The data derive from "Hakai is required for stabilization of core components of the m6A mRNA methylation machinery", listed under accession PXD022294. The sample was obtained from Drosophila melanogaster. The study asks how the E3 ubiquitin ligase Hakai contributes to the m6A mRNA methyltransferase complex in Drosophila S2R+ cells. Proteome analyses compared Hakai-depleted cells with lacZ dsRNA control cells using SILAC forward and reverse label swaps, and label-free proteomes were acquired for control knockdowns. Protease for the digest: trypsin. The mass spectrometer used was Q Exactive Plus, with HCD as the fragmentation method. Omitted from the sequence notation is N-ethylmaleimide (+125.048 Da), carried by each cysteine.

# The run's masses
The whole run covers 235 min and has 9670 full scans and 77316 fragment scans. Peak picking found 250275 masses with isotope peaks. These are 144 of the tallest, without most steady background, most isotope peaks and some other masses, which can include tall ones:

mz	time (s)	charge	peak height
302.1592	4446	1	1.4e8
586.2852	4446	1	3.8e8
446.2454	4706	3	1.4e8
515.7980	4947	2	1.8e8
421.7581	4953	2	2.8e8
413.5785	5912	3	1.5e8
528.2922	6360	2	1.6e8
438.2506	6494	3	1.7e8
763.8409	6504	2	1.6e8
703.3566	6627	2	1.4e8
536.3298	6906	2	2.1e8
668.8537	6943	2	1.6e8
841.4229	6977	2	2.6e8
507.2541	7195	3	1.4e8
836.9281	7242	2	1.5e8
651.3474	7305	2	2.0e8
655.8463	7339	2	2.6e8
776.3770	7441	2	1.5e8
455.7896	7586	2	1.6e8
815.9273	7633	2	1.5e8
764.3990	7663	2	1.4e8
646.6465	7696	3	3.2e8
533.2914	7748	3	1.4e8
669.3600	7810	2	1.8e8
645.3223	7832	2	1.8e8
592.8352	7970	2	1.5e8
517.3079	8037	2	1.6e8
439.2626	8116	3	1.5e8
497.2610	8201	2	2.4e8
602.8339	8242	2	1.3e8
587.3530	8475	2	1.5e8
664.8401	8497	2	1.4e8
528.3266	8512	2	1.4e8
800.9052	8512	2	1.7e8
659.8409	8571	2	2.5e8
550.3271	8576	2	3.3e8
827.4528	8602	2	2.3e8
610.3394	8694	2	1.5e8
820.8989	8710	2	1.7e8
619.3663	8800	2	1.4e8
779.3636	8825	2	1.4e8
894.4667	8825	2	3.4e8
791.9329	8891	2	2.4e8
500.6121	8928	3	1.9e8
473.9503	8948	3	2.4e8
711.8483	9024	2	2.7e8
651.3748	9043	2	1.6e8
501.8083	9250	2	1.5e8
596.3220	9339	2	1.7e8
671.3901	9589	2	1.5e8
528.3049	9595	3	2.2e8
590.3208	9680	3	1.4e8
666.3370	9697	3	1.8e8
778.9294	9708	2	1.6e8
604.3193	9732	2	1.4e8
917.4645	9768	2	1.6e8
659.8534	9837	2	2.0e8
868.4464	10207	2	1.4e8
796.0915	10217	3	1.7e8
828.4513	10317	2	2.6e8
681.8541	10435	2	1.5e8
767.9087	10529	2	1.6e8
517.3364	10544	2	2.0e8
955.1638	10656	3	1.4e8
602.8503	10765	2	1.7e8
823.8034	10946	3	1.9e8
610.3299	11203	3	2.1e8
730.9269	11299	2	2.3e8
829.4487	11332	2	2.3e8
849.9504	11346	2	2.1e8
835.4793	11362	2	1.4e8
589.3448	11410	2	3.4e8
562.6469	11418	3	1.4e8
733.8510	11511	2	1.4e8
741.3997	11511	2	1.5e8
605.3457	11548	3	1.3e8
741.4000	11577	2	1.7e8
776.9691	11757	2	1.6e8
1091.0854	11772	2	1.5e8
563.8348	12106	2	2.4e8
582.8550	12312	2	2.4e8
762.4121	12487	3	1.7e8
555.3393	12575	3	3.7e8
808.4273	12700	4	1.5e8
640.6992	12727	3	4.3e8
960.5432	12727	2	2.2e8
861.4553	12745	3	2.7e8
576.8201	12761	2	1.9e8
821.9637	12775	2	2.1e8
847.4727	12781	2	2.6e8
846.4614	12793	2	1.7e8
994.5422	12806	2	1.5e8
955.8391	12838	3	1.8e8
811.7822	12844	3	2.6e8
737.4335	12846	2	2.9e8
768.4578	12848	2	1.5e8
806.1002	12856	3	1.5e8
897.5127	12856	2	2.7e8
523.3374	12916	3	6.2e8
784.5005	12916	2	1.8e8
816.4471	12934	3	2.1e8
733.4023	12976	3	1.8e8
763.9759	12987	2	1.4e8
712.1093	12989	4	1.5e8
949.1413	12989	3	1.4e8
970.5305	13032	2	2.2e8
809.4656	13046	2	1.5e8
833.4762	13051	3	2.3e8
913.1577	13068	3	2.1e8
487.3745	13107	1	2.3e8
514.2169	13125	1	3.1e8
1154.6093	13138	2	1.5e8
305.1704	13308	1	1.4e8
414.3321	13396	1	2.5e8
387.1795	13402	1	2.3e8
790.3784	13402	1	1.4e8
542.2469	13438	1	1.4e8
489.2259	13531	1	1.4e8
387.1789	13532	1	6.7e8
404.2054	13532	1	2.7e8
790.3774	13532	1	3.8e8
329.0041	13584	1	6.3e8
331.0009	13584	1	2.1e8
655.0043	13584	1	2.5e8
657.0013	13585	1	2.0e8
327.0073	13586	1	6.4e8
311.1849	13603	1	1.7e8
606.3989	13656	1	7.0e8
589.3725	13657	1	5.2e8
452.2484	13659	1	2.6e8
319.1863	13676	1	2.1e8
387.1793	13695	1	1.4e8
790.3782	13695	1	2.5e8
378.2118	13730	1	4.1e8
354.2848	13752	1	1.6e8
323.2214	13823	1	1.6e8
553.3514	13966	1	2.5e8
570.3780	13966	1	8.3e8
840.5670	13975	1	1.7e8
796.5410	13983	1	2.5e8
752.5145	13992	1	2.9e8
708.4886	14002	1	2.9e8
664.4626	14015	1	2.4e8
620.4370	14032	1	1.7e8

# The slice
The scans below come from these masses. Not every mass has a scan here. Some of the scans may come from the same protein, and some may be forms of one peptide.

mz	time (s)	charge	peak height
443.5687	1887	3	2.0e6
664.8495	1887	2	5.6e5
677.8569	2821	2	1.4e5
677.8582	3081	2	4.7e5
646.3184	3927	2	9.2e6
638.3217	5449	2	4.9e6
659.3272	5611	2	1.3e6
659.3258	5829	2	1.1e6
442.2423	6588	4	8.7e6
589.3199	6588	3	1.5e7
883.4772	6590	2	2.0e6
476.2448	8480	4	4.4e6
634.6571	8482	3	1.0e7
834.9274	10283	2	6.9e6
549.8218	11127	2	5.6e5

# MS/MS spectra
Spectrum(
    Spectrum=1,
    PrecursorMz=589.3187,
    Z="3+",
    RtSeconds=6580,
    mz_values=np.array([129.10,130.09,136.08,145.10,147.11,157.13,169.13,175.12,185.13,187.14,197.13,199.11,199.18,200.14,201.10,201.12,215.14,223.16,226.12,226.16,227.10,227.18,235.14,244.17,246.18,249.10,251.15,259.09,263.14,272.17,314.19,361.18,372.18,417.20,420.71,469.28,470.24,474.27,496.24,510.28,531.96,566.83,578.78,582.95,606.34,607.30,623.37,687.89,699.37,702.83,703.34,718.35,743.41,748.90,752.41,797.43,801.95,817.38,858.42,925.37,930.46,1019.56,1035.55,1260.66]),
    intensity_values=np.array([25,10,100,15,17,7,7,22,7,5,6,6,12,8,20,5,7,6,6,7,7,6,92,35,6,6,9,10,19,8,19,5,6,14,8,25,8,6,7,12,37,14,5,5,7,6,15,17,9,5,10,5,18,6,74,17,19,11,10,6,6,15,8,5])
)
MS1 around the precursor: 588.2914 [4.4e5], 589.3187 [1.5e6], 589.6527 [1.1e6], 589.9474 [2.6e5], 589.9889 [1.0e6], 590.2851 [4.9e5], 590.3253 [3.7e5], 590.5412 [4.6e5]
Peptide: YVEELLGDKLHPQPK [confident]
Source protein: Leucine-rich PPR motif-containing protein, mitochondrial (bsf, Q9VJ86)
Peak assignments:
129.10: y(1)-H2O
130.09: y(1)-NH3
136.08: immonium Y
147.11: y(1)
199.18: LL-CO internal
223.16: LH-CO internal
226.12: PQ internal
226.16: y(2)-H2O
227.18: LL internal
235.14: y(4)++
244.17: y(2)
251.15: LH internal
259.09: EE internal
263.14: b(2)
372.18: EEL internal
469.28: y(4)
510.28: y(9)++
566.83: y(10)++
606.34: y(5)
623.37: y(11)++
687.89: y(12)++
743.41: y(13)-H2O++
752.41: y(13)++
801.95: y(14)++
1019.56: y(9)

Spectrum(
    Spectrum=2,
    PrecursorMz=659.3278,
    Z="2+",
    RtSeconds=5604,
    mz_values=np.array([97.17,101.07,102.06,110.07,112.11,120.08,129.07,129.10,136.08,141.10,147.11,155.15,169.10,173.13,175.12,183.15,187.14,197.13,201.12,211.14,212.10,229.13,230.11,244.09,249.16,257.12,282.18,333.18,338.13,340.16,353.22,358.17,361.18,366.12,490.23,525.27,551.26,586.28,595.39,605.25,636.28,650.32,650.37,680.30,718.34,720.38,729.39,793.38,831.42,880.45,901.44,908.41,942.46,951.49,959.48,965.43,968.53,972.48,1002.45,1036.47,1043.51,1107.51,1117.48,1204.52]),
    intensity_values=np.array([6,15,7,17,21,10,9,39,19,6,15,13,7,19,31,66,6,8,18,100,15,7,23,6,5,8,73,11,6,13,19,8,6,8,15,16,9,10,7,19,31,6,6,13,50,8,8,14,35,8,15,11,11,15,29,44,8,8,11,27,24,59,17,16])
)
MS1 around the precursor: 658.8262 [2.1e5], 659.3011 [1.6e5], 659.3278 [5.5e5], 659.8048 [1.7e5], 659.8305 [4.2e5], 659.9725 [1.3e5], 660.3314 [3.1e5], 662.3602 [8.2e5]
Peptide: (+26)-IAAAGDLETM(ox)QR [probable]
Source protein: Leucine-rich PPR motif-containing protein, mitochondrial (bsf, Q9VJ86)
Peak assignments:
101.07: immonium Q
102.06: immonium E
112.11: a(1)
129.07: AG internal
175.12: y(1)
183.15: a(2)
211.14: b(2)
244.09: AGD internal
282.18: b(3)
353.22: b(4)
525.27: b(6)
551.26: y(4)
650.32: prec-H2O++
680.30: y(5)
729.39: y(6)-CH4SO
793.38: y(6)
901.44: y(8)-CH4SO
908.41: y(7)
965.43: y(8)
972.48: y(9)-CH4SO
1036.47: y(9)
1043.51: y(10)-CH4SO
1107.51: y(10)

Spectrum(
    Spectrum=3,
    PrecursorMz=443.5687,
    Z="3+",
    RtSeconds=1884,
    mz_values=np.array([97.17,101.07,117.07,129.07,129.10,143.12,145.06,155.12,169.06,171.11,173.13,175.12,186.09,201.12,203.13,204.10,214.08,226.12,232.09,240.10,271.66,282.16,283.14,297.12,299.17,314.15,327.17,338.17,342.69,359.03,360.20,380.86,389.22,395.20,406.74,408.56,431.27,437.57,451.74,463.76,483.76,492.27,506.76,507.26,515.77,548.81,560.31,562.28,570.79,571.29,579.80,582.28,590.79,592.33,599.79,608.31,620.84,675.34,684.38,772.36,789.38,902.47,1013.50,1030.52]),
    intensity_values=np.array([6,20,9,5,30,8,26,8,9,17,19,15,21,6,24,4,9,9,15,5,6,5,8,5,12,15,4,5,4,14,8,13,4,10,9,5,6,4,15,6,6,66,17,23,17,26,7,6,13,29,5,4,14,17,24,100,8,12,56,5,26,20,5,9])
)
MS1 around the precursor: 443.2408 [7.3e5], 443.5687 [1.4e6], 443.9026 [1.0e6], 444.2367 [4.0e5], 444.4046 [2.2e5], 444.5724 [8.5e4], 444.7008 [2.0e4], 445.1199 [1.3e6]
Peptide: IGQQLNDEQKR [confident]
Source protein: Leucine-rich PPR motif-containing protein, mitochondrial (bsf, Q9VJ86)
Peak assignments:
101.07: immonium Q
143.12: a(2)
171.11: b(2)
175.12: y(1)
186.09: GQ internal
271.66: y(4)-H2O++
299.17: b(3)
314.15: GQQ internal
338.17: y(5)++
395.20: y(6)++
431.27: y(3)
451.74: y(7)++
506.76: y(8)-H2O++
507.26: y(8)-NH3++
515.77: y(8)++
560.31: y(4)
570.79: y(9)-H2O++
571.29: y(9)-NH3++
579.80: y(9)++
599.79: y(10)-NH3++
608.31: y(10)++
675.34: y(5)
772.36: y(6)-NH3
789.38: y(6)
902.47: y(7)
1013.50: y(8)-NH3
1030.52: y(8)

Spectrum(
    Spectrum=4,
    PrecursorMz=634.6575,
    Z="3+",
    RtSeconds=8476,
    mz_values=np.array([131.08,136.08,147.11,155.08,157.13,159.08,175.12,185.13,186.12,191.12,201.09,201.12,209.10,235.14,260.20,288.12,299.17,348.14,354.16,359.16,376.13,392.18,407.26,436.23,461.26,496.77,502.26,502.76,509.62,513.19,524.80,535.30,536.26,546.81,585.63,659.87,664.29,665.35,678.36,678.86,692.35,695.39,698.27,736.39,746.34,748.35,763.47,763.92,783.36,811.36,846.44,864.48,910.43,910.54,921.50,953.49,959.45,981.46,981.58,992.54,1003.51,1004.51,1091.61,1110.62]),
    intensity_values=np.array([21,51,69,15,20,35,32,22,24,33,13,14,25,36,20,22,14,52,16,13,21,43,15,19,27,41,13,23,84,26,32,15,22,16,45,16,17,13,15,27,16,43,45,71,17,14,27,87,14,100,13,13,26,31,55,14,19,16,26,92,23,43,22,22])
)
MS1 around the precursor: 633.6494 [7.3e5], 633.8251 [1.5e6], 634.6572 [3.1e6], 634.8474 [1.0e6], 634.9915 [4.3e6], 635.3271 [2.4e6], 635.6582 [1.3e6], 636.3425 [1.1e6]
Peptide: FCHANIVAGKAEEFLK [confident]
Source protein: Leucine-rich PPR motif-containing protein, mitochondrial (bsf, Q9VJ86)
Peak assignments:
147.11: y(1)
186.12: GK internal
201.09: AE internal
209.10: HA internal
260.20: y(2)
299.17: ANI internal
348.14: a(2)
376.13: b(2)
407.26: y(3)
436.23: HANI internal
461.26: y(8)++
496.77: y(9)++
509.62: y(14)+++
513.19: b(3)
585.63: y(15)+++
659.87: y(12)++
665.35: y(5)
695.39: y(13)++
698.27: b(5)
736.39: y(6)
748.35: b(13)++
763.92: y(14)++
783.36: a(6)
811.36: b(6)
864.48: y(7)
910.43: b(7)
921.50: y(8)
981.46: b(8)
992.54: y(9)
1091.61: y(10)
Likely interfering peptide: SAEAFLEFVKK, 2+, precursor 634.85. Ions: b(2) 159.08, b(3) 288.12, b(4) 359.16, y(6) 763.47, y(7) 910.54, y(8) 981.58, y(9) 1110.62

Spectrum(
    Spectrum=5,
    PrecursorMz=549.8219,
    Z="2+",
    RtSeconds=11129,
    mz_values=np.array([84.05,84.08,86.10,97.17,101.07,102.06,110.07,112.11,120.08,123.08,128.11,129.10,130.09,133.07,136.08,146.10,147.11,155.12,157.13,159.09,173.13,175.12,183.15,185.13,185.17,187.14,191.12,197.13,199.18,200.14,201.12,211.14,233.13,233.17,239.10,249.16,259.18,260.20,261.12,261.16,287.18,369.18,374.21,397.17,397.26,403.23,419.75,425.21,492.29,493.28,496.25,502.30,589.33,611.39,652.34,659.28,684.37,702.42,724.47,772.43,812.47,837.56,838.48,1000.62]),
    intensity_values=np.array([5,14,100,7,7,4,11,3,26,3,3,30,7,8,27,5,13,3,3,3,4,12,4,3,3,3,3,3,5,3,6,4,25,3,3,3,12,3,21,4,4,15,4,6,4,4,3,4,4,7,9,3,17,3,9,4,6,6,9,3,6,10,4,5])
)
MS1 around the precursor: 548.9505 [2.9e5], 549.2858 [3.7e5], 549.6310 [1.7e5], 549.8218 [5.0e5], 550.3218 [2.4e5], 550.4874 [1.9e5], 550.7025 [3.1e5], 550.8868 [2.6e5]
Peptide: no peptide assigned

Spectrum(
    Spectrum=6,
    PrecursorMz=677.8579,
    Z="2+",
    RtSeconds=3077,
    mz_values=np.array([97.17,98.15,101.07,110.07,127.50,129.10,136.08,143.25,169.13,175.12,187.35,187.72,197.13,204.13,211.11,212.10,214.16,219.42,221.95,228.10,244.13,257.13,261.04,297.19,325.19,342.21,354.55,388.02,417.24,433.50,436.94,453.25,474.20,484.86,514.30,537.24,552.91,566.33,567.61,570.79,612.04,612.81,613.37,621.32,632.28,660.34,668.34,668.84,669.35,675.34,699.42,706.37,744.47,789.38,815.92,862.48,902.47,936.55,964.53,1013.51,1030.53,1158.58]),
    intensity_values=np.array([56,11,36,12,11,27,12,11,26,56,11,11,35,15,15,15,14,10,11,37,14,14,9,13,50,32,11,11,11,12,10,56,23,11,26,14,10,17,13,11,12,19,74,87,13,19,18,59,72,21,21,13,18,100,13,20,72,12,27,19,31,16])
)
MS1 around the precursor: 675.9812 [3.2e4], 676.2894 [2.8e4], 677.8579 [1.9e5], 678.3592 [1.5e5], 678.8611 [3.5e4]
Against scan 3, the neutral mass is about 26.02 Da heavier. Shared peaks include scan 3's y(1), y(5), y(6), y(7) and y(8). Moved by the same mass: that scan's b(2) to 197.13, b(3) to 325.19.
Peptide: (+26)-IGQQLNDEQKR [possible]
Source protein: Leucine-rich PPR motif-containing protein, mitochondrial (bsf, Q9VJ86), if the peptide is right
Peak assignments:
101.07: immonium Q
169.13: a(2)
175.12: y(1)
197.13: b(2)
297.19: a(3)
325.19: b(3)
453.25: b(4)
566.33: b(5)
570.79: y(9)-H2O++
669.35: prec-NH3++
675.34: y(5)
789.38: y(6)
902.47: y(7)
1013.51: y(8)-NH3
1030.53: y(8)
1158.58: y(9)

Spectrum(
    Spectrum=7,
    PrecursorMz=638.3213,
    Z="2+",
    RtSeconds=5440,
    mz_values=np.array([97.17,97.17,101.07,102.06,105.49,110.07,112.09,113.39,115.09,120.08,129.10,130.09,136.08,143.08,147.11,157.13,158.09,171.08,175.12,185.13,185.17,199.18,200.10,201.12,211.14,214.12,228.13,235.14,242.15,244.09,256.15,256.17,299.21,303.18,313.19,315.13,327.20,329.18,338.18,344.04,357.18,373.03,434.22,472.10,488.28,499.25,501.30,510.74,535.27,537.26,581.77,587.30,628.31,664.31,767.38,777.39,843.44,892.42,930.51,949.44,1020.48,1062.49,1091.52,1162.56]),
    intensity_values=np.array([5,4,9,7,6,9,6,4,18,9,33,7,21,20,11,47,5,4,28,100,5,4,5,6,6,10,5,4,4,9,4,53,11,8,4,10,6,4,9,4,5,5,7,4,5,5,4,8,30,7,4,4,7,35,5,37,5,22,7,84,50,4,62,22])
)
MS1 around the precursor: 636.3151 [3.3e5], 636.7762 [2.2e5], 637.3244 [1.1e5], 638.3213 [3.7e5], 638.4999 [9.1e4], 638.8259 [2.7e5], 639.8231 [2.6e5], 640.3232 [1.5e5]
Peptide: IAAAGDLETMQR [confident]
Source protein: Leucine-rich PPR motif-containing protein, mitochondrial (bsf, Q9VJ86)
Peak assignments:
101.07: immonium Q
102.06: immonium E
112.09: immonium R-NH3
115.09: AA-CO internal
143.08: AA internal
157.13: a(2)
158.09: y(1)-NH3
175.12: y(1)
185.13: b(2)
200.10: AAG internal
214.12: AAA internal
244.09: AGD internal
256.17: b(3)
299.21: a(4)
303.18: y(2)
315.13: AAGD internal
327.20: b(4)
357.18: AGDL internal
434.22: y(3)
499.25: b(6)
510.74: y(9)++
535.27: y(4)
537.26: y(10)-H2O++
581.77: y(11)++
664.31: y(5)
777.39: y(6)
892.42: y(7)
949.44: y(8)
1020.48: y(9)
1091.52: y(10)
1162.56: y(11)

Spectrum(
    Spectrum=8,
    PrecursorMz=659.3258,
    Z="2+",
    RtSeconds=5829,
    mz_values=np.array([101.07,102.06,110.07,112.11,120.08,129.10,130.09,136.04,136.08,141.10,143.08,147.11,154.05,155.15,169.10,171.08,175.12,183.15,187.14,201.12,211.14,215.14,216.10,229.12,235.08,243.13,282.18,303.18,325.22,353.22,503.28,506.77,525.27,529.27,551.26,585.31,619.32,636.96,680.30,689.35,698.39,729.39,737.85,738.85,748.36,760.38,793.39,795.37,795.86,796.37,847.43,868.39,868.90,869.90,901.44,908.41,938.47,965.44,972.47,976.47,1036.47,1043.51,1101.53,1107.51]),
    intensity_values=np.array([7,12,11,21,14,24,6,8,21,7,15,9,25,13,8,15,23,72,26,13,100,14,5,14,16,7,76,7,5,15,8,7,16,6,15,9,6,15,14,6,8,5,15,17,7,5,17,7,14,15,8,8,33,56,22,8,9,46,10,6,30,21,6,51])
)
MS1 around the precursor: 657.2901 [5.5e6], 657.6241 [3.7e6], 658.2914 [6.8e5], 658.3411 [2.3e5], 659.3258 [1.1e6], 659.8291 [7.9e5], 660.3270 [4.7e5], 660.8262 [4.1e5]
Same precursor as scan 2, but 4 min later. Recurring here: scan 2's y(1), y(4), y(5), y(6), y(7), y(8), y(9) and y(10).
Peptide: (+26)-IAAAGDLETM(ox)QR [probable]
Source protein: Leucine-rich PPR motif-containing protein, mitochondrial (bsf, Q9VJ86)
Peak assignments:
101.07: immonium Q
102.06: immonium E
112.11: a(1)
143.08: AA internal
175.12: y(1)
183.15: a(2)
201.12: DL-CO internal
211.14: b(2)
215.14: LE-CO internal
229.12: DL internal
243.13: LE internal
282.18: b(3)
303.18: y(2)
325.22: a(4)
353.22: b(4)
525.27: b(6)
551.26: y(4)
680.30: y(5)
729.39: y(6)-CH4SO
793.39: y(6)
901.44: y(8)-CH4SO
908.41: y(7)
965.44: y(8)
972.47: y(9)-CH4SO
1036.47: y(9)
1043.51: y(10)-CH4SO
1107.51: y(10)

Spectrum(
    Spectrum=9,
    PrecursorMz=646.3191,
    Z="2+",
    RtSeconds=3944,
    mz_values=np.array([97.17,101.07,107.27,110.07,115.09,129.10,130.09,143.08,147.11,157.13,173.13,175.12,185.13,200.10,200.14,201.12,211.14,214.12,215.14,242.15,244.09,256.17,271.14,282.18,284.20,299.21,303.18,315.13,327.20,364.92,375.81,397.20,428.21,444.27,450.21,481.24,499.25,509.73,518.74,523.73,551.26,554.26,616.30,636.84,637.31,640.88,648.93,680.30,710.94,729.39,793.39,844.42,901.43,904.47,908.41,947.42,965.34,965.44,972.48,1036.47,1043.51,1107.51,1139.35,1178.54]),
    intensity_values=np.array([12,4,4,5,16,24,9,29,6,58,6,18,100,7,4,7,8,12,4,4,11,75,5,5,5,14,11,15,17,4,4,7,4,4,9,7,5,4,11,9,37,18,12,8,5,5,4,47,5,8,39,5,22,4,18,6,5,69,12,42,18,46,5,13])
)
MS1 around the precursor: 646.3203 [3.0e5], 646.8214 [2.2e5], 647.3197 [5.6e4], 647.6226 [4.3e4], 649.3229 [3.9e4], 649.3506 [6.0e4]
Against scan 7, this peptide measures about 16.00 Da heavier. Recurring here: scan 7's b(2), b(3), b(4), b(6), y(1) and y(2). Moved by the same mass: that scan's y(3) to 450.21, y(4) to 551.26, y(5) to 680.30, y(6) to 793.39, y(7) to 908.41.
Peptide: IAAAGDLETM(ox)QR [confident]
Source protein: Leucine-rich PPR motif-containing protein, mitochondrial (bsf, Q9VJ86)
Peak assignments:
101.07: immonium Q
115.09: AA-CO internal
143.08: AA internal
157.13: a(2)
175.12: y(1)
185.13: b(2)
200.10: AAG internal
214.12: AAA internal
244.09: AGD internal
256.17: b(3)
271.14: AAAG internal
299.21: a(4)
303.18: y(2)
315.13: AAGD internal
327.20: b(4)
397.20: y(6)++
450.21: y(3)
481.24: b(6)-H2O
499.25: b(6)
509.73: y(9)-H2O++
518.74: y(9)++
551.26: y(4)
554.26: y(10)++
616.30: y(5)-CH4SO
637.31: prec-H2O++
680.30: y(5)
729.39: y(6)-CH4SO
793.39: y(6)
844.42: y(7)-CH4SO
901.43: y(8)-CH4SO
908.41: y(7)
947.42: y(8)-H2O
965.44: y(8)
972.48: y(9)-CH4SO
1036.47: y(9)
1043.51: y(10)-CH4SO
1107.51: y(10)
1178.54: y(11)

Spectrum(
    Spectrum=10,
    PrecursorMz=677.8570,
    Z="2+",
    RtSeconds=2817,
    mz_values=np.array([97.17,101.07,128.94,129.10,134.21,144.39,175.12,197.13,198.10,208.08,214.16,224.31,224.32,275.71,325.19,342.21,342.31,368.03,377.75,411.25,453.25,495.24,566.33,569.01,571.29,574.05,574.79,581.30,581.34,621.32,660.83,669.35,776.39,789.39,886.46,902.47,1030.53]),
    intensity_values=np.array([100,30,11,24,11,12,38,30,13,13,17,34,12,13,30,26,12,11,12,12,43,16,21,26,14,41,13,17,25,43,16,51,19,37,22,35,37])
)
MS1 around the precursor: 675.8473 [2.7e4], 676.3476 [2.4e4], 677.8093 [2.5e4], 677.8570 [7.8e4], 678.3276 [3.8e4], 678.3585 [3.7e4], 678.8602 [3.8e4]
Against scan 3, this peptide measures about 26.02 Da heavier. Recurring here: scan 3's y(1), y(6), y(7) and y(8). Moved by the same mass: that scan's b(2) to 197.13, b(3) to 325.19.
Peptide: (+26)-IGQQLNDEQKR [possible]
Source protein: Leucine-rich PPR motif-containing protein, mitochondrial (bsf, Q9VJ86), if the peptide is right
Peak assignments:
101.07: immonium Q
175.12: y(1)
197.13: b(2)
325.19: b(3)
453.25: b(4)
566.33: b(5)
571.29: y(9)-NH3++
669.35: prec-NH3++
789.39: y(6)
902.47: y(7)
1030.53: y(8)

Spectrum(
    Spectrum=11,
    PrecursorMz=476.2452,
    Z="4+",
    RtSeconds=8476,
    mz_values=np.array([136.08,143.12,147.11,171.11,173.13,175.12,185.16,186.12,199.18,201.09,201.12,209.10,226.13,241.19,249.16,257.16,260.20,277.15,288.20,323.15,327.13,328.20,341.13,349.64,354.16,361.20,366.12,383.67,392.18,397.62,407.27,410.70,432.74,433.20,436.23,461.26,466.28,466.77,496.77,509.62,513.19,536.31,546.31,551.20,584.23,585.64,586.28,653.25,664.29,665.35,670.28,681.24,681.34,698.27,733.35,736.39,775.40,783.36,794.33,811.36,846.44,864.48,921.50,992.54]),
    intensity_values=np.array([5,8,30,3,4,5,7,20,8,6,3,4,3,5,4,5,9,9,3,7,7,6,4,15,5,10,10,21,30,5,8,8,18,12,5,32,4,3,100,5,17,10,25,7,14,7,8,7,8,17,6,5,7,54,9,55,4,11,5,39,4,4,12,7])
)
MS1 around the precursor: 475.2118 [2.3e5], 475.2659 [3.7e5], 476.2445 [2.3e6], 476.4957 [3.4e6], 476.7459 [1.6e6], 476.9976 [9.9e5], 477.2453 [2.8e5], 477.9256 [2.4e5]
The same neutral mass as scan 4, at another charge and at about the same time. Recurring here: that scan's y(6), y(7), y(8), y(8)++, y(9), y(9)++, y(14)+++ and y(15)+++.
Peptide: FCHANIVAGKAEEFLK [confident]
Source protein: Leucine-rich PPR motif-containing protein, mitochondrial (bsf, Q9VJ86)
Peak assignments:
143.12: VA-CO internal
147.11: y(1)
171.11: VA internal
186.12: GK internal
201.09: AE internal
209.10: HA internal
257.16: AGK internal
260.20: y(2)
323.15: HAN internal
328.20: AGKA internal
341.13: b(5)-NH3++
349.64: b(5)++
366.12: CH internal
407.27: y(3)
432.74: y(7)++
436.23: HANI internal
461.26: y(8)++
496.77: y(9)++
509.62: y(14)+++
513.19: b(3)
536.31: y(4)
546.31: y(10)++
551.20: CHAN internal
584.23: b(4)
585.64: y(15)+++
665.35: y(5)
670.28: a(5)
681.24: b(5)-NH3
698.27: b(5)
736.39: y(6)
783.36: a(6)
794.33: b(6)-NH3
811.36: b(6)
864.48: y(7)
921.50: y(8)
992.54: y(9)

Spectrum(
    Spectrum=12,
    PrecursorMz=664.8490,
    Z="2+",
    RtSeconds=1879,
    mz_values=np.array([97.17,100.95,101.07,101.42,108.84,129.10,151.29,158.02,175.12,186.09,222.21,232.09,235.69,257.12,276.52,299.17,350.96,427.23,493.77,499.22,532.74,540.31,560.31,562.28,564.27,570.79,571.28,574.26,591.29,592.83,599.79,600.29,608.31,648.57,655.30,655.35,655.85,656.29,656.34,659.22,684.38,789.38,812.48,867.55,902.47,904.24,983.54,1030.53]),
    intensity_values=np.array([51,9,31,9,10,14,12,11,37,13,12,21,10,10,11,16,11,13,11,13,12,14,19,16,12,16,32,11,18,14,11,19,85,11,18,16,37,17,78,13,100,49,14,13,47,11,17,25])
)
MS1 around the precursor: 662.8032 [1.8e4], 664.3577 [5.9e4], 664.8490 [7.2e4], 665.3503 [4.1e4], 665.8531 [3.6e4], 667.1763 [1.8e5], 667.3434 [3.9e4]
The same neutral mass as scan 3, in a different charge state and at about the same time. Shared peaks include that scan's b(3), y(1), y(4), y(6), y(7), y(8) and y(10)++.
Peptide: IGQQLNDEQKR [confident]
Source protein: Leucine-rich PPR motif-containing protein, mitochondrial (bsf, Q9VJ86)
Peak assignments:
101.07: immonium Q
175.12: y(1)
186.09: GQ internal
257.12: QQ internal
299.17: b(3)
427.23: b(4)
540.31: b(5)
560.31: y(4)
570.79: y(9)-H2O++
571.28: y(9)-NH3++
599.79: y(10)-NH3++
608.31: y(10)++
655.85: prec-H2O++
656.34: prec-NH3++
789.38: y(6)
902.47: y(7)
1030.53: y(8)

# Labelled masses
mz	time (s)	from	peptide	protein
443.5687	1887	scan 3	IGQQLNDEQKR	bsf
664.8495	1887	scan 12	IGQQLNDEQKR	bsf
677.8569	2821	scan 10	(+26)-IGQQLNDEQKR (uncertain)	bsf, if the peptide is right
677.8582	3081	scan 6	(+26)-IGQQLNDEQKR (uncertain)	bsf, if the peptide is right
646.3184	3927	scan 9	IAAAGDLETM(ox)QR	bsf
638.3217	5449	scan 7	IAAAGDLETMQR	bsf
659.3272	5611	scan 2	(+26)-IAAAGDLETM(ox)QR	bsf
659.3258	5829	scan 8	(+26)-IAAAGDLETM(ox)QR	bsf
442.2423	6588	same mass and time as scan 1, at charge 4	YVEELLGDKLHPQPK	bsf
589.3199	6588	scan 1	YVEELLGDKLHPQPK	bsf
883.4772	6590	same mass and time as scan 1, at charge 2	YVEELLGDKLHPQPK	bsf
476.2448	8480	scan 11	FCHANIVAGKAEEFLK	bsf
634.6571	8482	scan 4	FCHANIVAGKAEEFLK	bsf
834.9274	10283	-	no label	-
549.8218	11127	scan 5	no label	-

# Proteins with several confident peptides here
- Scans 1, 2, 3, 4, 7, 8, 9, 11 and 12: 4 peptides of Leucine-rich PPR motif-containing protein, mitochondrial (bsf, Q9VJ86). These scans cover residues 1124-1138, 1147-1169 and 1177-1192 of its 1412 residues. Scans 6 and 10 may belong here too.